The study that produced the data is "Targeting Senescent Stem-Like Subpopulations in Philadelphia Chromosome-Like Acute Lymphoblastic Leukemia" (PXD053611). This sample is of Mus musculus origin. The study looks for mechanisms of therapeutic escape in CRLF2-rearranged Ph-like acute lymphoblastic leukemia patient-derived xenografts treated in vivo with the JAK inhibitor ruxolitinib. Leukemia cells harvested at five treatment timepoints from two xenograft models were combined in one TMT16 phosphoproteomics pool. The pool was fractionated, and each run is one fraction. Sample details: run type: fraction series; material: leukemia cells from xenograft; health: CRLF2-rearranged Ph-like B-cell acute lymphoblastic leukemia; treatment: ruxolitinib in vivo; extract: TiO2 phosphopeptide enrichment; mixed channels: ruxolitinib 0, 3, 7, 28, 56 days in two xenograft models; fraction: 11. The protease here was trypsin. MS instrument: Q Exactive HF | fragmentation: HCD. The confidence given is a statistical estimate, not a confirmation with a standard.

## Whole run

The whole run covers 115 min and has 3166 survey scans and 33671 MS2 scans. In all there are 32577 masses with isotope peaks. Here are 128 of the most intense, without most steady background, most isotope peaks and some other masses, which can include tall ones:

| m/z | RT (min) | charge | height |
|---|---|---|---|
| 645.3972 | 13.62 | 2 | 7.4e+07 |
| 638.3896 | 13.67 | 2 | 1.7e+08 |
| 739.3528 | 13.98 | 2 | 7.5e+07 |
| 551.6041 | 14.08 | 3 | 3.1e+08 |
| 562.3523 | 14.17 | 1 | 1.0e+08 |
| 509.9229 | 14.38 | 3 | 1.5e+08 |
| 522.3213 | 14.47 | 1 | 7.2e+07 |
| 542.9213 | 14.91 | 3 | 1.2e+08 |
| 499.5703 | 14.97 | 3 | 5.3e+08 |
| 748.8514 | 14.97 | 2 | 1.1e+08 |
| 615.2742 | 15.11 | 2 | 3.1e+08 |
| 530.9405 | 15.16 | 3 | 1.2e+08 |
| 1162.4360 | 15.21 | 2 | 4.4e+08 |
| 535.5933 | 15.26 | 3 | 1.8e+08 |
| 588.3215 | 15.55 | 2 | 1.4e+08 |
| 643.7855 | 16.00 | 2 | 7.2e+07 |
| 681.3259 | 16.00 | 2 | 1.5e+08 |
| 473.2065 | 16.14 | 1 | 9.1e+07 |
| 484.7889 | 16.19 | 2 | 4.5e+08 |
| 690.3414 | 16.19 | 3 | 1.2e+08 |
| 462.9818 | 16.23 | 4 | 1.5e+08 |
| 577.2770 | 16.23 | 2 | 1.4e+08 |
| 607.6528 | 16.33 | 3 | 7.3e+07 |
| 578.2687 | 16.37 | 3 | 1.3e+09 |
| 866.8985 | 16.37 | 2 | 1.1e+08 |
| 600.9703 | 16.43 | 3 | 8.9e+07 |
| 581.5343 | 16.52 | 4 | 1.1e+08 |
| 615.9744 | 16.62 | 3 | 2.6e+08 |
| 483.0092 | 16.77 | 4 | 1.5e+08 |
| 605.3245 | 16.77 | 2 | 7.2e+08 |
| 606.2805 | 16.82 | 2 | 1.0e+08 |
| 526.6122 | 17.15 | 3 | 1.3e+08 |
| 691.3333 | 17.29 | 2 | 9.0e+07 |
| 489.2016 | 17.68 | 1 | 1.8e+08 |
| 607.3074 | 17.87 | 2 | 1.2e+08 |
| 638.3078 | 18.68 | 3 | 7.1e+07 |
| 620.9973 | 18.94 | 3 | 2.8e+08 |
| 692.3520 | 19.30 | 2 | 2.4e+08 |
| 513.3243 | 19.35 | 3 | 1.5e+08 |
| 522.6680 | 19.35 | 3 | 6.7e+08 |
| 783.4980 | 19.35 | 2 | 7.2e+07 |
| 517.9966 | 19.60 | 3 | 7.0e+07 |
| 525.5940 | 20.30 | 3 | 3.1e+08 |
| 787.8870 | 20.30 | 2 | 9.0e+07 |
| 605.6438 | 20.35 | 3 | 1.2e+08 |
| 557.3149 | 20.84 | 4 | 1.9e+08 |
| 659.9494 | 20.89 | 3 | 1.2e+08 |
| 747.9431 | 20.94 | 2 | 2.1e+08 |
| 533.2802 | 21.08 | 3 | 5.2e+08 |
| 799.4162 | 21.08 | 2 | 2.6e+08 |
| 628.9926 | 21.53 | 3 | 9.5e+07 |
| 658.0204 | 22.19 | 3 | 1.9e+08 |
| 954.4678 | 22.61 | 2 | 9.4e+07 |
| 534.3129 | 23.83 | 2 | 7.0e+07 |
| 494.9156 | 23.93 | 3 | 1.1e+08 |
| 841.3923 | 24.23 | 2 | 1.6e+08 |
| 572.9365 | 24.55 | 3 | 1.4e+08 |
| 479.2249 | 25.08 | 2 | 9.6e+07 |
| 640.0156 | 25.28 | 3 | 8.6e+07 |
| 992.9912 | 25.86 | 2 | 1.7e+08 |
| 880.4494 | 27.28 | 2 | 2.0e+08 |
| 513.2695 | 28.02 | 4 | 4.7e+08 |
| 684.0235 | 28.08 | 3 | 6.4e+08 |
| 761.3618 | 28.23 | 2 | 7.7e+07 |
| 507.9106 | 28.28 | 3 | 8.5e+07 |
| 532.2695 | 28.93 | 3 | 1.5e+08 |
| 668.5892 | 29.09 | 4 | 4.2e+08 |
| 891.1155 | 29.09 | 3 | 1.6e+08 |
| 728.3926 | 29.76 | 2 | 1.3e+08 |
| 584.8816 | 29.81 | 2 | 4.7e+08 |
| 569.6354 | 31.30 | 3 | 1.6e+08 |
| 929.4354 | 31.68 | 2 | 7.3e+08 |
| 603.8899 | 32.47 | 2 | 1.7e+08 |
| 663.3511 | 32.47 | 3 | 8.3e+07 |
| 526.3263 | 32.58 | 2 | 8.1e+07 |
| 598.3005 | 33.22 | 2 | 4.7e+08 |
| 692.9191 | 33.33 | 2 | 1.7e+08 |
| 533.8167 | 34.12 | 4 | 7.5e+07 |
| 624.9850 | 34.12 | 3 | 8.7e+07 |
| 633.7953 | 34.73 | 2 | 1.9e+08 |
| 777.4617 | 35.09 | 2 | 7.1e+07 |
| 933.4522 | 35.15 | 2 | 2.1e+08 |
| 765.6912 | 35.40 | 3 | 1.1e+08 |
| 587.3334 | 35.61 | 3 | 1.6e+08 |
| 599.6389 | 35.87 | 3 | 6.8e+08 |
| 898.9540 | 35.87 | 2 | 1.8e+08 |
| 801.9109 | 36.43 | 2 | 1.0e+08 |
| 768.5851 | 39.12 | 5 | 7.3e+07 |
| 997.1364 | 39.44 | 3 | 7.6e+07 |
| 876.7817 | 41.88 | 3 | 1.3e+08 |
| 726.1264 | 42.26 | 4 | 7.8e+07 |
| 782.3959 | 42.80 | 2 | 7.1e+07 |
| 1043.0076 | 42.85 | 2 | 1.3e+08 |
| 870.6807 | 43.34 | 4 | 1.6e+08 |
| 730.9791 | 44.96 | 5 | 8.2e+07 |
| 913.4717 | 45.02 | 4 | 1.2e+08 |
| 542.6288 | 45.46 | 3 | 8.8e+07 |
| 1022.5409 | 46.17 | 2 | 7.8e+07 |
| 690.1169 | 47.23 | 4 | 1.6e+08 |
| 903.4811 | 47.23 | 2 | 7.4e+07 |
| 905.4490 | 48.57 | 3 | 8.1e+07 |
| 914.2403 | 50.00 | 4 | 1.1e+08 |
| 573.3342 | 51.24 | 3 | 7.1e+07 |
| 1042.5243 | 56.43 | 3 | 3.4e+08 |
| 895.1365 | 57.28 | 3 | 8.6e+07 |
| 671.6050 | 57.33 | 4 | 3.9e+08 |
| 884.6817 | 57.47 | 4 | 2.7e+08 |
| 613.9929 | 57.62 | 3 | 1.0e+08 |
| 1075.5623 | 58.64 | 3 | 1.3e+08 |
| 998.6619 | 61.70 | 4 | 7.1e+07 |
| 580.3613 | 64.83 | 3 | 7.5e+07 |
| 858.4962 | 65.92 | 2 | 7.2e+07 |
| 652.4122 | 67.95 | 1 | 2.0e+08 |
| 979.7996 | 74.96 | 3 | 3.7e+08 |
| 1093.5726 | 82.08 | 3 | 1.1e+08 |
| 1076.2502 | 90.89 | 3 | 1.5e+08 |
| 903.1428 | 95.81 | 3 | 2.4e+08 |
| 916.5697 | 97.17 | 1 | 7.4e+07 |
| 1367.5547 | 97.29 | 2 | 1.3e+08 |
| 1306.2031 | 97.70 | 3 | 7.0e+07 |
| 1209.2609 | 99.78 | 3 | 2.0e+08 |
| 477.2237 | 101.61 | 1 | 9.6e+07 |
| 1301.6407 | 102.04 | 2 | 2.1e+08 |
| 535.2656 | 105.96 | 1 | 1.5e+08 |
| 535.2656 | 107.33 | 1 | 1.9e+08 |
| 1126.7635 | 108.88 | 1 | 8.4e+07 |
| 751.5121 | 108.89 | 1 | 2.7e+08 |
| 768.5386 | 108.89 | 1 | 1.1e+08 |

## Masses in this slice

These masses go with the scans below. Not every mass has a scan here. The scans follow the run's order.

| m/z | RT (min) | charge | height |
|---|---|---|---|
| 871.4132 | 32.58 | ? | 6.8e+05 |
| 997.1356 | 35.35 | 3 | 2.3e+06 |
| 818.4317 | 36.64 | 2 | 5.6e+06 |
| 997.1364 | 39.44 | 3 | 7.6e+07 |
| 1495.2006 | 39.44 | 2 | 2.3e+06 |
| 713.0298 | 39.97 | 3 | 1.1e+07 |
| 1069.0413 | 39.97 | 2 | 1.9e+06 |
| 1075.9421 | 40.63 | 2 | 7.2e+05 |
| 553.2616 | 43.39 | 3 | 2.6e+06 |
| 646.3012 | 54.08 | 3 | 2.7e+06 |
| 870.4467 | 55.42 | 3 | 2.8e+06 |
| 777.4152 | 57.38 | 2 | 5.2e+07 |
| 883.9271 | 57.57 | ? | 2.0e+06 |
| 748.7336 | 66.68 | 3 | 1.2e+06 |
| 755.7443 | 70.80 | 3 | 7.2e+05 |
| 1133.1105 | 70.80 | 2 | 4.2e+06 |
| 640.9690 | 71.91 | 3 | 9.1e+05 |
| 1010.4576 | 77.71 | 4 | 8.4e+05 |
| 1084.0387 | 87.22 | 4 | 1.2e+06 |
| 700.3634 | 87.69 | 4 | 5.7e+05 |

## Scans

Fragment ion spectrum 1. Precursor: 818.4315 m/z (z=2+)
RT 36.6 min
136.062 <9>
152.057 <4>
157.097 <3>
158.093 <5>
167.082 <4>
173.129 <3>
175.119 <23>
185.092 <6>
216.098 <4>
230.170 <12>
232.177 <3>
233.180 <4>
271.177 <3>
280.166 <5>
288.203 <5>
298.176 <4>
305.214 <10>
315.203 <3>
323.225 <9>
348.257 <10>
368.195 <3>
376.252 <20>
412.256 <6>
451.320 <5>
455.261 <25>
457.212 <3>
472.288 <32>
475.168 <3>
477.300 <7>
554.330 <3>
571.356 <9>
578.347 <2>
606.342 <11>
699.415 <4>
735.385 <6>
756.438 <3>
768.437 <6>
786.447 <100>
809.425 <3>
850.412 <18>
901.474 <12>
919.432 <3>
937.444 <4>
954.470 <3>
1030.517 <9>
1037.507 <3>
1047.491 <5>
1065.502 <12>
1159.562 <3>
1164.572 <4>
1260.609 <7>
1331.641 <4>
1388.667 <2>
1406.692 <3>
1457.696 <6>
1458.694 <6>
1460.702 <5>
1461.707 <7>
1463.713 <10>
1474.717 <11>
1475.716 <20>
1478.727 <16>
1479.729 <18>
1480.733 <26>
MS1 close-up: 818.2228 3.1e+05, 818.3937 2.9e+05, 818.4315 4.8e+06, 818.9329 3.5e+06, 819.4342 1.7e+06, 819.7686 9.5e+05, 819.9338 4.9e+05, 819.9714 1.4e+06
Top hit: [+304.2071]-ATEEDSQVPSIR (0.99)
Annotation:
m/z 786.447: y7
m/z 472.288: y4
m/z 455.261: y4-NH3
m/z 175.119: y1
m/z 376.252: b1
m/z 850.412: b5
m/z 901.474: y8
m/z 1065.502: b7
m/z 606.342: b3
m/z 348.257: a1
m/z 305.214: cleaved tag
m/z 1030.517: y9
m/z 571.356: y5
m/z 1260.609: y11
m/z 477.300: b2
m/z 768.437: y7-H2O
m/z 735.385: b4
m/z 185.092: internal PS
m/z 280.166: internal PSI-H2O
m/z 288.203: y2
m/z 1047.491: b7-H2O
m/z 158.093: y1-NH3
m/z 298.176: internal PSI
m/z 1164.572: b8
m/z 937.444: b6
m/z 216.098: internal SQ
m/z 699.415: y6
m/z 1331.641: b10-NH3
m/z 167.082: internal PS-H2O
m/z 475.168: internal TEED
m/z 271.177: y2-NH3
m/z 1037.507: a7
m/z 554.330: y5-NH3
m/z 1159.562: y10
m/z 919.432: b6-H2O
m/z 809.425: p-H2O²⁺
m/z 157.097: internal PS-CO
m/z 578.347: a3

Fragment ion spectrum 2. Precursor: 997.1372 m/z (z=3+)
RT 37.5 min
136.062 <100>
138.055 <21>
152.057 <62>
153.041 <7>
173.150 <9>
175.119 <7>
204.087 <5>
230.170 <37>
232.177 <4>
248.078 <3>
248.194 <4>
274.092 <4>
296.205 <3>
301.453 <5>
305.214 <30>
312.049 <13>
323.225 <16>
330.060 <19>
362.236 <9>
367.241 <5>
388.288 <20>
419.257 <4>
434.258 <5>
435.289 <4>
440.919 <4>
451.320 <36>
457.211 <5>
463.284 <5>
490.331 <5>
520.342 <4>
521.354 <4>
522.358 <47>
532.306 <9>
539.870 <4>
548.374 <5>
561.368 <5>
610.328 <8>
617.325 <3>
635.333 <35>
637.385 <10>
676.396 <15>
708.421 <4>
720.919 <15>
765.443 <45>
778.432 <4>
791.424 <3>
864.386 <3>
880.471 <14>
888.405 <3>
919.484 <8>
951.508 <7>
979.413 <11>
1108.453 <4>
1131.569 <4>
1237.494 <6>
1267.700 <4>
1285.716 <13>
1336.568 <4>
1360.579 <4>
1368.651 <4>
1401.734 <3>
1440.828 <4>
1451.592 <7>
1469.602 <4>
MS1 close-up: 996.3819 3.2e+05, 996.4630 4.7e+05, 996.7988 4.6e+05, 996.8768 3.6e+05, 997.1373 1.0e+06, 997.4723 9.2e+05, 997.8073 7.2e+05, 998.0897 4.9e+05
Top hit: [+304.2071]-GTGDC[+57.0215]S[+79.9663]DEEVDGK[+304.2071]ADGADAK[+304.2071] (0.99)
Annotation:
m/z 522.358: y2
m/z 765.443: y5
m/z 451.320: y1
m/z 635.333: b4
m/z 305.214: cleaved tag
m/z 676.396: internal DGK[+304.2071]A
m/z 720.919: y9²⁺
m/z 880.471: y6
m/z 979.413: b7-H3PO4
m/z 637.385: y3
m/z 362.236: b1
m/z 951.508: y7
m/z 1451.592: b11-H3PO4
m/z 1237.494: b9-H3PO4
m/z 561.368: internal GK[+304.2071]A
m/z 463.284: b2
m/z 435.289: a2
m/z 778.432: y10²⁺
m/z 1440.828: y9
m/z 1336.568: b10-H3PO4
m/z 708.421: y4
m/z 1108.453: b8-H3PO4
m/z 864.386: b6-H3PO4
m/z 617.325: b4-H2O

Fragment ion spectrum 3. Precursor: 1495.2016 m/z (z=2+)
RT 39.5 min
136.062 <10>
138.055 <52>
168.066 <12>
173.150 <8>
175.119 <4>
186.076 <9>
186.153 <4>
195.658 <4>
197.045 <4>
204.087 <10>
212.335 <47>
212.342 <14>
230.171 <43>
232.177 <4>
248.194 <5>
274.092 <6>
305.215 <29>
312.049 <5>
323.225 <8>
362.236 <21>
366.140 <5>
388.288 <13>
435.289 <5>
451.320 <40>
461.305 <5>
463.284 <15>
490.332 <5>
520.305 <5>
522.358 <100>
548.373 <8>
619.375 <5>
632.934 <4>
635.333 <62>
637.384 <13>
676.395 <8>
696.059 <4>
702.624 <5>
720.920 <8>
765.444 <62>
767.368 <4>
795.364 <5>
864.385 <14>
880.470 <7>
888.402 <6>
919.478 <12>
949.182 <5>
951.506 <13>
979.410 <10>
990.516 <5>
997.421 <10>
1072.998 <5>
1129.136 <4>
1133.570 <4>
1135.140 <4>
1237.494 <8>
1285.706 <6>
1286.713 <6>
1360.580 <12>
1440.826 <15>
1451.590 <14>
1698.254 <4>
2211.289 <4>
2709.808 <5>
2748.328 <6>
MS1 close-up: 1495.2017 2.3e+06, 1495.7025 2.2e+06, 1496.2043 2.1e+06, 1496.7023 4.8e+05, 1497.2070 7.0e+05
The same neutral mass as scan 2, at another charge, but 2 min later. Shared peaks include that scan's b4, y1, y2, y3, y5, y6, y7 and y9.
Top hit: [+304.2071]-GTGDC[+57.0215]S[+79.9663]DEEVDGK[+304.2071]ADGADAK[+304.2071] (0.99)
Annotation:
m/z 522.358: y2
m/z 635.333: b4
m/z 765.444: y5
m/z 451.320: y1
m/z 305.215: cleaved tag
m/z 362.236: b1
m/z 1440.826: y9
m/z 463.284: b2
m/z 1451.590: b11-H3PO4
m/z 864.385: b6-H3PO4
m/z 951.506: y7
m/z 637.384: y3
m/z 979.410: b7-H3PO4
m/z 1237.494: b9-H3PO4
m/z 676.395: internal DGK[+304.2071]A
m/z 880.470: y6
m/z 520.305: b3
m/z 490.332: internal GK[+304.2071]
m/z 435.289: a2
m/z 795.364: b5
m/z 619.375: y3-H2O
m/z 767.368: a5

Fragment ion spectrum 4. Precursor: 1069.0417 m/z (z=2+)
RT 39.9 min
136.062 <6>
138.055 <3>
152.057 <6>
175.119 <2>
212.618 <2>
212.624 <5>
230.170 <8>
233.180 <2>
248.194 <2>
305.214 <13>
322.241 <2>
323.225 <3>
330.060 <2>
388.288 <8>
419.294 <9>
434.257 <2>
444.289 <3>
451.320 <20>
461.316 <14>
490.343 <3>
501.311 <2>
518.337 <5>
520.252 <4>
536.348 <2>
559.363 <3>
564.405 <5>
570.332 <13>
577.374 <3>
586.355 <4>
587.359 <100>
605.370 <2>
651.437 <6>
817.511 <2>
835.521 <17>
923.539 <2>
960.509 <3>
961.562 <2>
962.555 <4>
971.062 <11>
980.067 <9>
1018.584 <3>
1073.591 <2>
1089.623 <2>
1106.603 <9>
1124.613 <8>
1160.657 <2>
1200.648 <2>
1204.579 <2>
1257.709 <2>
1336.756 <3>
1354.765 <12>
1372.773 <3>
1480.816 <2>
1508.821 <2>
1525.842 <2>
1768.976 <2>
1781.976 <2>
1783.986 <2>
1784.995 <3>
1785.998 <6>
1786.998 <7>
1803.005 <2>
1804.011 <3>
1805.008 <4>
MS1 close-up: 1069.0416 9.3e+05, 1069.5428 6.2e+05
Top hit: [+304.2071]-RGS[+79.9663]PPAAGGS[+79.9663]PSSLK[+304.2071] (0.90); alternatively [+304.2071]-RGS[+79.9663]PPAAGGSPS[+79.9663]SLK[+304.2071] (0.05)
Annotation (best match):
m/z 587.359: b3-H3PO4
m/z 451.320: y1
m/z 835.521: y5
m/z 461.316: b1
m/z 305.214: cleaved tag
m/z 1354.765: y12-H3PO4
m/z 651.437: y3
m/z 564.405: y2
m/z 518.337: b2
m/z 490.343: a2
m/z 1018.584: y8-H3PO4
m/z 961.562: y7-H3PO4
m/z 501.311: b2-NH3
m/z 817.511: y5-H2O
m/z 1257.709: y11-H3PO4
m/z 1089.623: y9-H3PO4
m/z 1204.579: b10-H3PO4
m/z 1160.657: y10-H3PO4
m/z 923.539: b7-H3PO4

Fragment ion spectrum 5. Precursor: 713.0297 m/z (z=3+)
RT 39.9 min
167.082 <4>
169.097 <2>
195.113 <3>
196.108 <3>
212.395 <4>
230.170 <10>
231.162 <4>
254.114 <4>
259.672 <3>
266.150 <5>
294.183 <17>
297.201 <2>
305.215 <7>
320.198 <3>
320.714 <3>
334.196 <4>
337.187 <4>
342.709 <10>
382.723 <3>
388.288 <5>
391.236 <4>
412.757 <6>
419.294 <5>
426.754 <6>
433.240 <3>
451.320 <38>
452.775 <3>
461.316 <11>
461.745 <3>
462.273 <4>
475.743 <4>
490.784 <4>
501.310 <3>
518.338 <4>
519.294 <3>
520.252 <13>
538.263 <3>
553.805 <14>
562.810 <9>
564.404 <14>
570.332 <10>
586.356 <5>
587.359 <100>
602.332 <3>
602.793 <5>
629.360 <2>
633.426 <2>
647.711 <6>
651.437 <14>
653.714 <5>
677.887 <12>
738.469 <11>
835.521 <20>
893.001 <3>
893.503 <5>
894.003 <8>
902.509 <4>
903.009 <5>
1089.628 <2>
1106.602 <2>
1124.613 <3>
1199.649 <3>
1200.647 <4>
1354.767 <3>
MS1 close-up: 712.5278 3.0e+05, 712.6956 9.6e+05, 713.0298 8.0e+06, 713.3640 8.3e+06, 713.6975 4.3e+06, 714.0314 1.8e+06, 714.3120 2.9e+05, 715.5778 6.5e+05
Same neutral mass as scan 4, in a different charge state and at about the same time. Recurring here: scan 4's b1, b2, y1, y2, y3 and y5.
Top hit: [+304.2071]-RGS[+79.9663]PPAAGGS[+79.9663]PSSLK[+304.2071] (0.99)
Annotation:
m/z 587.359: b3-H3PO4
m/z 451.320: y1
m/z 835.521: y5
m/z 294.183: b3-H3PO4²⁺
m/z 564.404: y2
m/z 651.437: y3
m/z 677.887: y12-H3PO4²⁺
m/z 461.316: b1
m/z 738.469: y4
m/z 342.709: b4-H3PO4²⁺
m/z 305.215: cleaved tag
m/z 426.754: b6-H3PO4²⁺
m/z 266.150: internal PPA
m/z 602.793: b10-H3PO4²⁺
m/z 231.162: b1²⁺
m/z 337.187: internal PPAA
m/z 518.338: b2
m/z 391.236: b5-H3PO4²⁺
m/z 462.273: b7-H3PO4²⁺
m/z 490.784: b8-H3PO4²⁺
m/z 475.743: b6²⁺
m/z 519.294: b9-H3PO4²⁺
m/z 501.310: b2-NH3
m/z 452.775: y6-H3PO4²⁺
m/z 195.113: internal PP
m/z 259.672: b2²⁺
m/z 1354.767: y12-H3PO4
m/z 1089.628: y9-H3PO4
m/z 629.360: y11-H3PO4²⁺
m/z 169.097: internal PA
m/z 633.426: y3-H2O

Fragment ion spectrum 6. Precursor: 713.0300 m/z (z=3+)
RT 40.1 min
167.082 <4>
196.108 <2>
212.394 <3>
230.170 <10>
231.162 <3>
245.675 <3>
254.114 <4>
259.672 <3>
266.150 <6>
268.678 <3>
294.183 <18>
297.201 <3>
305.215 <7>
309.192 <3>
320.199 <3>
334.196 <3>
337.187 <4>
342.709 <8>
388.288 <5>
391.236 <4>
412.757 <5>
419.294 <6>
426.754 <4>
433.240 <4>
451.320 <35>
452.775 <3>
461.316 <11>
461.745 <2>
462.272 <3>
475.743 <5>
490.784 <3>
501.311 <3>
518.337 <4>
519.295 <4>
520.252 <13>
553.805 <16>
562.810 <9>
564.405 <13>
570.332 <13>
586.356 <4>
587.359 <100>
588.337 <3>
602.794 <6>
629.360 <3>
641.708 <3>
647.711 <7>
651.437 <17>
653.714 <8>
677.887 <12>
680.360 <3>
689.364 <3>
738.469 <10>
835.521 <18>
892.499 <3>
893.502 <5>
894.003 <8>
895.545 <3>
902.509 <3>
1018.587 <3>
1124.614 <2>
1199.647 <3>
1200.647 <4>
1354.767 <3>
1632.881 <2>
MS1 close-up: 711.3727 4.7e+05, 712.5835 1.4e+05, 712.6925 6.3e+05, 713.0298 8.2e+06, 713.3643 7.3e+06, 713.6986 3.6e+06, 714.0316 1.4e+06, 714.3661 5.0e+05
The same neutral mass as scan 4, in a different charge state and at about the same time. The peaks in common include scan 4's b1, b2, y1, y2, y3 and y5.
Top hit: [+304.2071]-RGS[+79.9663]PPAAGGS[+79.9663]PSSLK[+304.2071] (0.99)
Annotation:
m/z 587.359: b3-H3PO4
m/z 451.320: y1
m/z 294.183: b3-H3PO4²⁺
m/z 835.521: y5
m/z 651.437: y3
m/z 564.405: y2
m/z 677.887: y12-H3PO4²⁺
m/z 461.316: b1
m/z 738.469: y4
m/z 342.709: b4-H3PO4²⁺
m/z 305.215: cleaved tag
m/z 602.794: b10-H3PO4²⁺
m/z 266.150: internal PPA
m/z 475.743: b6²⁺
m/z 391.236: b5-H3PO4²⁺
m/z 426.754: b6-H3PO4²⁺
m/z 337.187: internal PPAA
m/z 519.295: b9-H3PO4²⁺
m/z 518.337: b2
m/z 490.784: b8-H3PO4²⁺
m/z 462.272: b7-H3PO4²⁺
m/z 629.360: y11-H3PO4²⁺
m/z 259.672: b2²⁺
m/z 452.775: y6-H3PO4²⁺
m/z 231.162: b1²⁺
m/z 501.311: b2-NH3
m/z 1018.587: y8-H3PO4
m/z 1354.767: y12-H3PO4

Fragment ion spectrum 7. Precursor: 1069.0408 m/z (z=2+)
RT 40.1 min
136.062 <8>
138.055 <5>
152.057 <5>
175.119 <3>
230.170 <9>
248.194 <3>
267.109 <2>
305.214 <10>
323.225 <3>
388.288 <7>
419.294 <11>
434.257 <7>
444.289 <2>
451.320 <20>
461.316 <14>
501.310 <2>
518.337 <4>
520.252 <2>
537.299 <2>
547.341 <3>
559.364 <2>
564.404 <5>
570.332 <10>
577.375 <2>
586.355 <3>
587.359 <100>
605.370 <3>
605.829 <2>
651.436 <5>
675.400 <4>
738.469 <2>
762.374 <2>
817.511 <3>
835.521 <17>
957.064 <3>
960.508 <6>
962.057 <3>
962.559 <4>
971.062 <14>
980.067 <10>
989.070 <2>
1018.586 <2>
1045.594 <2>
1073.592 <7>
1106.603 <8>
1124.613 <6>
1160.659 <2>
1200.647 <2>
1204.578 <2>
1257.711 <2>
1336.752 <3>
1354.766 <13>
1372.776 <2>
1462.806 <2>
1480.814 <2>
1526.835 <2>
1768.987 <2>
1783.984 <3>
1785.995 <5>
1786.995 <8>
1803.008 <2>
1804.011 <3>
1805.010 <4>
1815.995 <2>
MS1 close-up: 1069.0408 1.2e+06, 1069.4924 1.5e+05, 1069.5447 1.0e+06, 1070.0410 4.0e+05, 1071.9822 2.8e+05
Same neutral mass as scan 5, at another charge and at about the same time. Recurring here: that scan's b1, b2, y1, y2, y3, y4 and y5.
Top hit: [+304.2071]-RGS[+79.9663]PPAAGGS[+79.9663]PSSLK[+304.2071] (0.99)
Annotation:
m/z 587.359: b3-H3PO4
m/z 451.320: y1
m/z 835.521: y5
m/z 461.316: b1
m/z 1354.766: y12-H3PO4
m/z 305.214: cleaved tag
m/z 564.404: y2
m/z 651.436: y3
m/z 518.337: b2
m/z 817.511: y5-H2O
m/z 1018.586: y8-H3PO4
m/z 1257.711: y11-H3PO4
m/z 1160.659: y10-H3PO4
m/z 501.310: b2-NH3
m/z 1204.578: b10-H3PO4
m/z 738.469: y4

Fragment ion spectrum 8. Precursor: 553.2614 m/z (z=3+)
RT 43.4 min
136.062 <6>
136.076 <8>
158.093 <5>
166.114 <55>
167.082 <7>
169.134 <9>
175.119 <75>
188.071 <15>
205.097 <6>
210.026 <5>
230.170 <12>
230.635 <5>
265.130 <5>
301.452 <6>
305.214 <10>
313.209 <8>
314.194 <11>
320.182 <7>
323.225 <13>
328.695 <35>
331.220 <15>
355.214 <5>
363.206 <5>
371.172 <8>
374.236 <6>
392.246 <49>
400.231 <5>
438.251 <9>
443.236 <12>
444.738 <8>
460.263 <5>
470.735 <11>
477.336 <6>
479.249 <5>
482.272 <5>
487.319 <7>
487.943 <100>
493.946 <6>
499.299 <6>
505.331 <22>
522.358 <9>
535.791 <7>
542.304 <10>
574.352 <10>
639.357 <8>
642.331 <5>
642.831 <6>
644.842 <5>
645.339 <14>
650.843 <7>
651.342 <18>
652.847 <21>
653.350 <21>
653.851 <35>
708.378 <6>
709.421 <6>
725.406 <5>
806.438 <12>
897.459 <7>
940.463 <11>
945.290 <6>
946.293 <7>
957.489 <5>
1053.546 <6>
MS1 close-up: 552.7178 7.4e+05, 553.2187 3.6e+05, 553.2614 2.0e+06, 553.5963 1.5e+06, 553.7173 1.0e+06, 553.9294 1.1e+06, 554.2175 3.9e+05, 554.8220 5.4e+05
Top hit: [+304.2071]-SLS[+79.9663]YS[+79.9663]PVERR (0.95)
Annotation:
m/z 175.119: y1
m/z 166.114: y2²⁺
m/z 392.246: b1
m/z 328.695: y5²⁺
m/z 505.331: b2
m/z 331.220: y2
m/z 443.236: y3-NH3
m/z 314.194: y2-NH3
m/z 305.214: cleaved tag
m/z 574.352: b3-H3PO4
m/z 542.304: y4-NH3
m/z 444.738: y7-H3PO4²⁺
m/z 639.357: y5-NH3
m/z 136.076: imm. Y
m/z 313.209: y2-H2O
m/z 487.319: b2-H2O
m/z 320.182: y5-NH3²⁺
m/z 477.336: a2
m/z 725.406: y6-H3PO4
m/z 460.263: y3
m/z 482.272: internal PVER
m/z 158.093: y1-NH3
m/z 230.635: y3²⁺
m/z 363.206: y6-H3PO4²⁺

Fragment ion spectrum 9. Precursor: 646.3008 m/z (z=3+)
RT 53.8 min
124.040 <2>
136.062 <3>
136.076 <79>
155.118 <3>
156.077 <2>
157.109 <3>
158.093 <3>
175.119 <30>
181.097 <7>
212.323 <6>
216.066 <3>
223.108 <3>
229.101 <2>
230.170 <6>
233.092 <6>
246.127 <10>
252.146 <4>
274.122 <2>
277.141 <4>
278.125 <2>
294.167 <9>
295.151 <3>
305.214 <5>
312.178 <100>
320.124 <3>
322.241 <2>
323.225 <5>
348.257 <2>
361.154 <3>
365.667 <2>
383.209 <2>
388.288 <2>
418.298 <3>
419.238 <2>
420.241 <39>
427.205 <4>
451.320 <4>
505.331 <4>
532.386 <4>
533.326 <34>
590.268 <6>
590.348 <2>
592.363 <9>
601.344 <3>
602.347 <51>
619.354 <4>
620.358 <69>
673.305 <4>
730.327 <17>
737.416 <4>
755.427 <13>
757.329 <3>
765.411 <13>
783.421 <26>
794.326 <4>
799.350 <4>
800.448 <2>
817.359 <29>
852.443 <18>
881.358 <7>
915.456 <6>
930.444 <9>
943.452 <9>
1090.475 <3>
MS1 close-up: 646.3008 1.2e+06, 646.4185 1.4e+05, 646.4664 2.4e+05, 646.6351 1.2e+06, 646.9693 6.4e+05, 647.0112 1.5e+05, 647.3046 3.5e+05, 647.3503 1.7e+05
Top hit: [+304.2071]-DLSYC[+57.0215]LSGM[+15.9949]YDHR (0.99)
Annotation:
m/z 312.178: y2
m/z 136.076: imm. Y
m/z 620.358: b3
m/z 602.347: b3-H2O
m/z 420.241: b1
m/z 533.326: b2
m/z 175.119: y1
m/z 817.359: y7-CH4SO
m/z 783.421: b4
m/z 730.327: y6-CH4SO
m/z 755.427: a4
m/z 765.411: b4-H2O
m/z 246.127: internal C[+57.0215]L-CO
m/z 943.452: b5
m/z 930.444: y8-CH4SO
m/z 592.363: a3
m/z 294.167: y2-H2O
m/z 881.358: y7
m/z 590.268: y4
m/z 915.456: a5
m/z 305.214: cleaved tag
m/z 505.331: a2
m/z 794.326: y6
m/z 427.205: y3
m/z 673.305: y5-CH4SO
m/z 295.151: y2-NH3
m/z 158.093: y1-NH3
m/z 157.109: y1-H2O
m/z 1090.475: y9-CH4SO
m/z 361.154: internal C[+57.0215]LS
m/z 274.122: internal C[+57.0215]L

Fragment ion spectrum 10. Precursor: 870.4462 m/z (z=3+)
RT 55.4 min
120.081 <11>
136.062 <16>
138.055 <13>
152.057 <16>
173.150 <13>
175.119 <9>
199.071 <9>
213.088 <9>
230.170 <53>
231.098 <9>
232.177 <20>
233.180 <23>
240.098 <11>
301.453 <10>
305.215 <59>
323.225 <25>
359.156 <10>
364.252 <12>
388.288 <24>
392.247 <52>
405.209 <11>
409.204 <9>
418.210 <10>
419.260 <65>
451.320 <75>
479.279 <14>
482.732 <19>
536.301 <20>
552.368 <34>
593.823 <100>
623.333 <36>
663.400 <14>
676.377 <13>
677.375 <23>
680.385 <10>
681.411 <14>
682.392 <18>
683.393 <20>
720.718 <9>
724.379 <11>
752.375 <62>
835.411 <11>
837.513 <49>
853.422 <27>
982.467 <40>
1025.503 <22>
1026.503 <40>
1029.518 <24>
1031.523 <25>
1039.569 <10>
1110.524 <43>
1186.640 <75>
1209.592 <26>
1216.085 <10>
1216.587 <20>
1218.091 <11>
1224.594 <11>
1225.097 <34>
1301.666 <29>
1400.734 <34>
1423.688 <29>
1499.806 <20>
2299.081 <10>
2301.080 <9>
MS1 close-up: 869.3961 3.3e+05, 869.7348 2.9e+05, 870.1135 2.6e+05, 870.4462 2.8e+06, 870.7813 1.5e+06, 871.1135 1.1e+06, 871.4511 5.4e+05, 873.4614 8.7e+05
Top hit: [+304.2071]-SSGSETEQVVDFSDRETK[+304.2071] (0.99)
Annotation:
m/z 593.823: y7²⁺
m/z 1186.640: y7
m/z 451.320: y1
m/z 419.260: y4²⁺
m/z 752.375: b5
m/z 305.215: cleaved tag
m/z 392.247: b1
m/z 837.513: y4
m/z 1110.524: b8
m/z 982.467: b7
m/z 623.333: b4
m/z 552.368: y2
m/z 1400.734: y9
m/z 1423.688: b11
m/z 1301.666: y8
m/z 853.422: b6
m/z 1209.592: b9
m/z 1499.806: y10
m/z 536.301: b3
m/z 479.279: b2
m/z 663.400: y3-H2O
m/z 681.411: y3
m/z 364.252: a1
m/z 120.081: imm. F
m/z 835.411: b6-H2O
m/z 724.379: a5
m/z 359.156: internal TEQ
m/z 1039.569: y6
m/z 231.098: internal ET
m/z 213.088: internal ET-H2O

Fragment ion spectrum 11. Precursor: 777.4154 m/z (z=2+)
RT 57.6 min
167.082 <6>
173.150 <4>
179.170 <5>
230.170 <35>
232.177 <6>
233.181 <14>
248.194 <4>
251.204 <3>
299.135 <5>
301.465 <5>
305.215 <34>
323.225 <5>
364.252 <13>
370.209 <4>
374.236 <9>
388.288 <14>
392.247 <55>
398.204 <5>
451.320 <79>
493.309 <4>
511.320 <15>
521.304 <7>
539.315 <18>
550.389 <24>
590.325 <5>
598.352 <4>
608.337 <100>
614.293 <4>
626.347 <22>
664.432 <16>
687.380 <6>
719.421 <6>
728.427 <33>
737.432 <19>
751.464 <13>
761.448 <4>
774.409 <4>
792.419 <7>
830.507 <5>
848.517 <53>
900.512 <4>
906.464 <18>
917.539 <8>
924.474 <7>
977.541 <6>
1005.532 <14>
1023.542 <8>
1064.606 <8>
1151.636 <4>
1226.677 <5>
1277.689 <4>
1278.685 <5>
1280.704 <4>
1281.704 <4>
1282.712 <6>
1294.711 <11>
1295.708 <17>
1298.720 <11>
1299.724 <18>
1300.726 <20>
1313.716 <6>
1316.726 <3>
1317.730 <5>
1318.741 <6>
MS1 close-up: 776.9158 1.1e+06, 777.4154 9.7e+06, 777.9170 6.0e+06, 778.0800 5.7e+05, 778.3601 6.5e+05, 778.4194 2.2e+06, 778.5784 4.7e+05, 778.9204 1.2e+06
Top hit: [+304.2071]-SFS[+79.9663]PSNVK[+304.2071] (0.98)
Annotation:
m/z 608.337: b3-H3PO4
m/z 451.320: y1
m/z 392.247: b1
m/z 848.517: y5
m/z 305.215: cleaved tag
m/z 728.427: p-H3PO4²⁺
m/z 550.389: y2
m/z 539.315: b2
m/z 906.464: b6-H3PO4
m/z 664.432: y3
m/z 511.320: a2
m/z 1005.532: b7-H3PO4
m/z 364.252: a1
m/z 751.464: y4
m/z 917.539: y6-H3PO4
m/z 1064.606: y7-H3PO4
m/z 792.419: b5-H3PO4
m/z 521.304: b2-H2O
m/z 398.204: internal PSNV
m/z 830.507: y5-H2O
m/z 299.135: internal PSN

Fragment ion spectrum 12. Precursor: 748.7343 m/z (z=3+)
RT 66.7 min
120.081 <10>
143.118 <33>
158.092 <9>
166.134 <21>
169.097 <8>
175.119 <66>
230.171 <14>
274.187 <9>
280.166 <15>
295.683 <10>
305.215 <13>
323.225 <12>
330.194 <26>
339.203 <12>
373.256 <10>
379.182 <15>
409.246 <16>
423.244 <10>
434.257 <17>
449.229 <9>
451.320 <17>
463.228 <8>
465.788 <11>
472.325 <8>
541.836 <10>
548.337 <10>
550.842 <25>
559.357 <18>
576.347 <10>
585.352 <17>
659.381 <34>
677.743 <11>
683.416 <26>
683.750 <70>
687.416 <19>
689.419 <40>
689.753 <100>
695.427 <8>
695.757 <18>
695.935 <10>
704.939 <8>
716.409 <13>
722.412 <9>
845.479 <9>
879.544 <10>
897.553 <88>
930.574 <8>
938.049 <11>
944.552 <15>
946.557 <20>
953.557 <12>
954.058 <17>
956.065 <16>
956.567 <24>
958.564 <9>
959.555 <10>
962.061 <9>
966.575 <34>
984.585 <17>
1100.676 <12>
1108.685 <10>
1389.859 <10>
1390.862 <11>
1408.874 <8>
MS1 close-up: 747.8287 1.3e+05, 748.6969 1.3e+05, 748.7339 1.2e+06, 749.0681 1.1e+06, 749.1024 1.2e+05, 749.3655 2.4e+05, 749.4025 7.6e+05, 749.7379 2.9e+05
Top hit: none found

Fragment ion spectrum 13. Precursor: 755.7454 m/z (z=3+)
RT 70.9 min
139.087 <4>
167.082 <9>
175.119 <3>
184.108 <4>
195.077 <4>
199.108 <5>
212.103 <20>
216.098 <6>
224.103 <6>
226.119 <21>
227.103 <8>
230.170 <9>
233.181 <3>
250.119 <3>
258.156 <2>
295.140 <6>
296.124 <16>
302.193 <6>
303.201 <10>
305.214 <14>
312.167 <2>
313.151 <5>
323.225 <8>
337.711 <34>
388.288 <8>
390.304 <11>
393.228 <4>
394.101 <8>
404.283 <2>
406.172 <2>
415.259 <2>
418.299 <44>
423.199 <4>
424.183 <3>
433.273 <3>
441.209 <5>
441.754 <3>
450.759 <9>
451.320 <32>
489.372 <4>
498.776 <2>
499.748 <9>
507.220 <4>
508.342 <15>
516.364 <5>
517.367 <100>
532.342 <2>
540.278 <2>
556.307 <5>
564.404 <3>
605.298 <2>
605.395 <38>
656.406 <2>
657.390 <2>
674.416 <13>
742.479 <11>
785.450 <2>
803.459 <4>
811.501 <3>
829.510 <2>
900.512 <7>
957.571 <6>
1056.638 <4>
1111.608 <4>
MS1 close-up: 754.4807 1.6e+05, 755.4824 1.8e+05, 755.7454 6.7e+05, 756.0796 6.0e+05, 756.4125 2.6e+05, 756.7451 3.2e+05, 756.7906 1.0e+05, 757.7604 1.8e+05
Top hit: [+304.2071]-IVPQSQVPNPES[+79.9663]PGK[+304.2071] (0.99)
Annotation:
m/z 517.367: b2
m/z 418.299: b1
m/z 605.395: y3
m/z 337.711: y4-H3PO4²⁺
m/z 451.320: y1
m/z 226.119: internal PQ
m/z 212.103: internal PN
m/z 508.342: y2
m/z 305.214: cleaved tag
m/z 674.416: y4-H3PO4
m/z 742.479: b4
m/z 390.304: a1
m/z 303.201: y3²⁺
m/z 450.759: y6-H3PO4²⁺
m/z 499.748: y6²⁺
m/z 394.101: internal PES[+79.9663]
m/z 227.103: internal PE
m/z 900.512: y6-H3PO4
m/z 295.140: internal PQS-H2O
m/z 957.571: b6
m/z 216.098: internal QS
m/z 556.307: y8-H3PO4²⁺
m/z 441.209: internal PQSQ
m/z 199.108: internal PE-CO
m/z 313.151: internal PQS
m/z 1111.608: y8-H3PO4
m/z 184.108: internal PN-CO
m/z 489.372: a2
m/z 803.459: y5-H3PO4
m/z 1056.638: b7
m/z 811.501: b5-H2O
m/z 605.298: y8²⁺
m/z 540.278: internal PQSQV
m/z 829.510: b5

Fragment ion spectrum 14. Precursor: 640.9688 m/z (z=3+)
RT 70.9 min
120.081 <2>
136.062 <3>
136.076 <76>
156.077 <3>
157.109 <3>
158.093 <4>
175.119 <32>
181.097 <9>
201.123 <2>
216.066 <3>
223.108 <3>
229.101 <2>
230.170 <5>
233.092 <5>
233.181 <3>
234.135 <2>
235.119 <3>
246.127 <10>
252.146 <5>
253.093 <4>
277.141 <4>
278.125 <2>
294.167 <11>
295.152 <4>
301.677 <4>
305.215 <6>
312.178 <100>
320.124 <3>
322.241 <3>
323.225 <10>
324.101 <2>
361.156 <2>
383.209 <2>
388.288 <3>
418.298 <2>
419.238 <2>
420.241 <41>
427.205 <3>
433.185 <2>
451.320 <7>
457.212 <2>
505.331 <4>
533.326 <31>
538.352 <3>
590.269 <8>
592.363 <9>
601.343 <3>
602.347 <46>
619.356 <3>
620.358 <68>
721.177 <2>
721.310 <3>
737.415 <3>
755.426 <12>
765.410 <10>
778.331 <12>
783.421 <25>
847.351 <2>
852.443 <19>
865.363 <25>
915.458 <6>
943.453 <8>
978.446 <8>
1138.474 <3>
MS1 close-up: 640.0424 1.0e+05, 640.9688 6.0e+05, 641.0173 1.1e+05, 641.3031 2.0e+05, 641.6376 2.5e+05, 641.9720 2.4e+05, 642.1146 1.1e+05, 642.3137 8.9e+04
Compared with scan 9, this peptide measures about 16.00 Da lighter. Recurring here: scan 9's b2, b3, b4, b5, y1, y2, y3 and y4. Moved by the same mass: scan 9's y6 to 778.331, y7 to 865.363.
Top hit: [+304.2071]-DLSYC[+57.0215]LSGMYDHR (0.99)
Annotation:
m/z 312.178: y2
m/z 136.076: imm. Y
m/z 620.358: b3
m/z 602.347: b3-H2O
m/z 420.241: b1
m/z 175.119: y1
m/z 533.326: b2
m/z 865.363: y7
m/z 783.421: b4
m/z 778.331: y6
m/z 755.426: a4
m/z 294.167: y2-H2O
m/z 765.410: b4-H2O
m/z 592.363: a3
m/z 978.446: y8
m/z 943.453: b5
m/z 590.269: y4
m/z 305.215: cleaved tag
m/z 915.458: a5
m/z 505.331: a2
m/z 158.093: y1-NH3
m/z 295.152: y2-NH3
m/z 253.093: internal DH
m/z 157.109: y1-H2O
m/z 721.310: y5
m/z 1138.474: y9
m/z 427.205: y3
m/z 433.185: y7²⁺
m/z 847.351: y7-H2O
m/z 201.123: internal LS
m/z 361.156: y5²⁺
m/z 324.101: internal YC[+57.0215]

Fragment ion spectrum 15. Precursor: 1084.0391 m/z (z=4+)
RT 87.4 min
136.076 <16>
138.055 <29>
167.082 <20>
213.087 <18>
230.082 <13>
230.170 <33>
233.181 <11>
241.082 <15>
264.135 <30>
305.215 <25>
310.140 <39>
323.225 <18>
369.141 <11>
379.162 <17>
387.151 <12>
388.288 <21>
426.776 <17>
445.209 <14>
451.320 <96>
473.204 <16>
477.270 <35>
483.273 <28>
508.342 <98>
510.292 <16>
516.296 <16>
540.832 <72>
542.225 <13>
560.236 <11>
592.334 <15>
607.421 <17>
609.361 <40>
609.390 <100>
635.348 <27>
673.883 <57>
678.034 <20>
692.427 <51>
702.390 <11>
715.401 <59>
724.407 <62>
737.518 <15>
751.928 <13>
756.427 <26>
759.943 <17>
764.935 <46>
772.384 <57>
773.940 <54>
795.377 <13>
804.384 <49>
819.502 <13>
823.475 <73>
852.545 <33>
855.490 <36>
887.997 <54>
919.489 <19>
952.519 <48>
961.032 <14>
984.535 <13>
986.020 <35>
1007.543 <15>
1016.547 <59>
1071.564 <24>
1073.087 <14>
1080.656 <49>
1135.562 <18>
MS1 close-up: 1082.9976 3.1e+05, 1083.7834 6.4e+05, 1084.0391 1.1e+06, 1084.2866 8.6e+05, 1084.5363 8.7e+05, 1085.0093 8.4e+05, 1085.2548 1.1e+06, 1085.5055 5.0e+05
Top hit: [+304.2071]-K[+304.2071]DIDHETVVEEQIIGENS[+79.9663]PPDYSEYM[+15.9949]TGK[+304.2071] picked at isotope +1 (0.75); alternatively [+304.2071]-K[+304.2071]DIDHETVVEEQIIGENSPPDY[+79.9663]SEYM[+15.9949]TGK[+304.2071] picked at isotope +1 (0.20)
Annotation (best match):
m/z 609.390: y3
m/z 508.342: y2
m/z 451.320: y1
m/z 823.475: b9²⁺
m/z 540.832: b4²⁺
m/z 724.407: b7²⁺
m/z 1016.547: b12²⁺
m/z 715.401: b7-H2O²⁺
m/z 772.384: y11-CH4SO²⁺
m/z 673.883: b6²⁺
m/z 773.940: b8²⁺
m/z 887.997: b10²⁺
m/z 692.427: y4-CH4SO
m/z 1080.656: b4
m/z 804.384: y11²⁺
m/z 952.519: b11²⁺
m/z 764.935: b8-H2O²⁺
m/z 609.361: b5²⁺
m/z 310.140: internal PPD
m/z 855.490: y5-CH4SO
m/z 852.545: b2
m/z 483.273: b7³⁺
m/z 635.348: b11³⁺
m/z 756.427: y4
m/z 305.215: cleaved tag
m/z 1071.564: y7-CH4SO
m/z 678.034: b12³⁺
m/z 919.489: y5
m/z 213.087: internal PD
m/z 1135.562: y7
m/z 426.776: b2²⁺
m/z 516.296: b8³⁺
m/z 473.204: internal PPDY
m/z 136.076: imm. Y
m/z 1007.543: b12-H2O²⁺
m/z 592.334: b10³⁺
m/z 737.518: b1
m/z 1073.087: b13²⁺
m/z 984.535: y6-CH4SO
m/z 795.377: y11-H2O²⁺
m/z 387.151: internal EEQ
m/z 369.141: internal EEQ-H2O
m/z 560.236: internal PPDYS

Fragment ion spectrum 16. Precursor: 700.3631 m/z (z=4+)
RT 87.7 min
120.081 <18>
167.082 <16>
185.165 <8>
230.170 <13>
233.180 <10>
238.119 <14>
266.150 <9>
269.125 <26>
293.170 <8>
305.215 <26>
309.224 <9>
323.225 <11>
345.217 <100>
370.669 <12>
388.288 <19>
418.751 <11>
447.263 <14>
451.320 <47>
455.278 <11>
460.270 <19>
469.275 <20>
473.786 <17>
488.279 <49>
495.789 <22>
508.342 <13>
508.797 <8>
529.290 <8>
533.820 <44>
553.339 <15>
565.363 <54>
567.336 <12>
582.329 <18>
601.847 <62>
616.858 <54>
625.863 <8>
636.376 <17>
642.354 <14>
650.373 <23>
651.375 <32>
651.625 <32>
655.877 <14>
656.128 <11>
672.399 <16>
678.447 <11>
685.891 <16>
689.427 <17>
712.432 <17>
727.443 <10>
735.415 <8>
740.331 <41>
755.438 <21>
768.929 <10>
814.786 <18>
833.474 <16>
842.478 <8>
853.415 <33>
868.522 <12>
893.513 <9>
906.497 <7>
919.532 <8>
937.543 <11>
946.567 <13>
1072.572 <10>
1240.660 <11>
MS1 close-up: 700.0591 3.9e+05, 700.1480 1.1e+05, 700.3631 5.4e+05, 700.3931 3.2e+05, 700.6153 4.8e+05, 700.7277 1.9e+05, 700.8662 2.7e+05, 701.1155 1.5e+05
Top hit: [+304.2071]-RIDFTPVS[+79.9663]PAPS[+79.9663]PTRGFGK[+304.2071] (0.90); alternatively [+304.2071]-RIDFT[+79.9663]PVSPAPS[+79.9663]PTRGFGK[+304.2071] (0.05)
Annotation (best match):
m/z 345.217: b3²⁺
m/z 601.847: b8-H3PO4²⁺
m/z 616.858: y9-H3PO4²⁺
m/z 451.320: y1
m/z 533.820: y7²⁺
m/z 305.215: cleaved tag
m/z 650.373: b9-H3PO4²⁺
m/z 469.275: b5²⁺
m/z 460.270: b5-H2O²⁺
m/z 120.081: imm. F
m/z 689.427: b3
m/z 712.432: y4
m/z 685.891: b10-H3PO4²⁺
m/z 672.399: b3-NH3
m/z 508.342: y2
m/z 567.336: b7²⁺
m/z 937.543: b5
m/z 418.751: b4²⁺
m/z 266.150: internal PAP
m/z 919.532: b5-H2O
m/z 508.797: b6-H2O²⁺

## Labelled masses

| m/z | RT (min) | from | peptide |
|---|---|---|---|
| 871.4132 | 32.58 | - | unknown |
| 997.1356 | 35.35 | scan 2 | [+304.2071]-GTGDC[+57.0215]S[+79.9663]DEEVDGK[+304.2071]ADGADAK[+304.2071] |
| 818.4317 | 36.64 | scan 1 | [+304.2071]-ATEEDSQVPSIR |
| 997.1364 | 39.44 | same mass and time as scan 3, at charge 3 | [+304.2071]-GTGDC[+57.0215]S[+79.9663]DEEVDGK[+304.2071]ADGADAK[+304.2071] |
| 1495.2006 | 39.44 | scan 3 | [+304.2071]-GTGDC[+57.0215]S[+79.9663]DEEVDGK[+304.2071]ADGADAK[+304.2071] |
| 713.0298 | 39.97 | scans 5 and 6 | [+304.2071]-RGS[+79.9663]PPAAGGS[+79.9663]PSSLK[+304.2071] |
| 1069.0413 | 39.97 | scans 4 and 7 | [+304.2071]-RGS[+79.9663]PPAAGGS[+79.9663]PSSLK[+304.2071] |
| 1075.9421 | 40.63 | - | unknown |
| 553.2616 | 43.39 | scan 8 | [+304.2071]-SLS[+79.9663]YS[+79.9663]PVERR |
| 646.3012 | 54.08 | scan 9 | [+304.2071]-DLSYC[+57.0215]LSGM[+15.9949]YDHR |
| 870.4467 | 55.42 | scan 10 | [+304.2071]-SSGSETEQVVDFSDRETK[+304.2071] |
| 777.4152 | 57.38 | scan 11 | [+304.2071]-SFS[+79.9663]PSNVK[+304.2071] |
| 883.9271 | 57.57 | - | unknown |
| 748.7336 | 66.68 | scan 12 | unknown |
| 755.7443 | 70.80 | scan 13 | [+304.2071]-IVPQSQVPNPES[+79.9663]PGK[+304.2071] |
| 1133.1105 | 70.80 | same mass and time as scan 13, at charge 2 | [+304.2071]-IVPQSQVPNPES[+79.9663]PGK[+304.2071] |
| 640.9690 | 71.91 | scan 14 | [+304.2071]-DLSYC[+57.0215]LSGMYDHR |
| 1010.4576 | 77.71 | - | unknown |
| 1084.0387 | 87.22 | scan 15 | [+304.2071]-K[+304.2071]DIDHETVVEEQIIGENS[+79.9663]PPDYSEYM[+15.9949]TGK[+304.2071] picked at isotope +1 (site uncertain) |
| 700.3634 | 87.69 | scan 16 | [+304.2071]-RIDFTPVS[+79.9663]PAPS[+79.9663]PTRGFGK[+304.2071] (site uncertain) |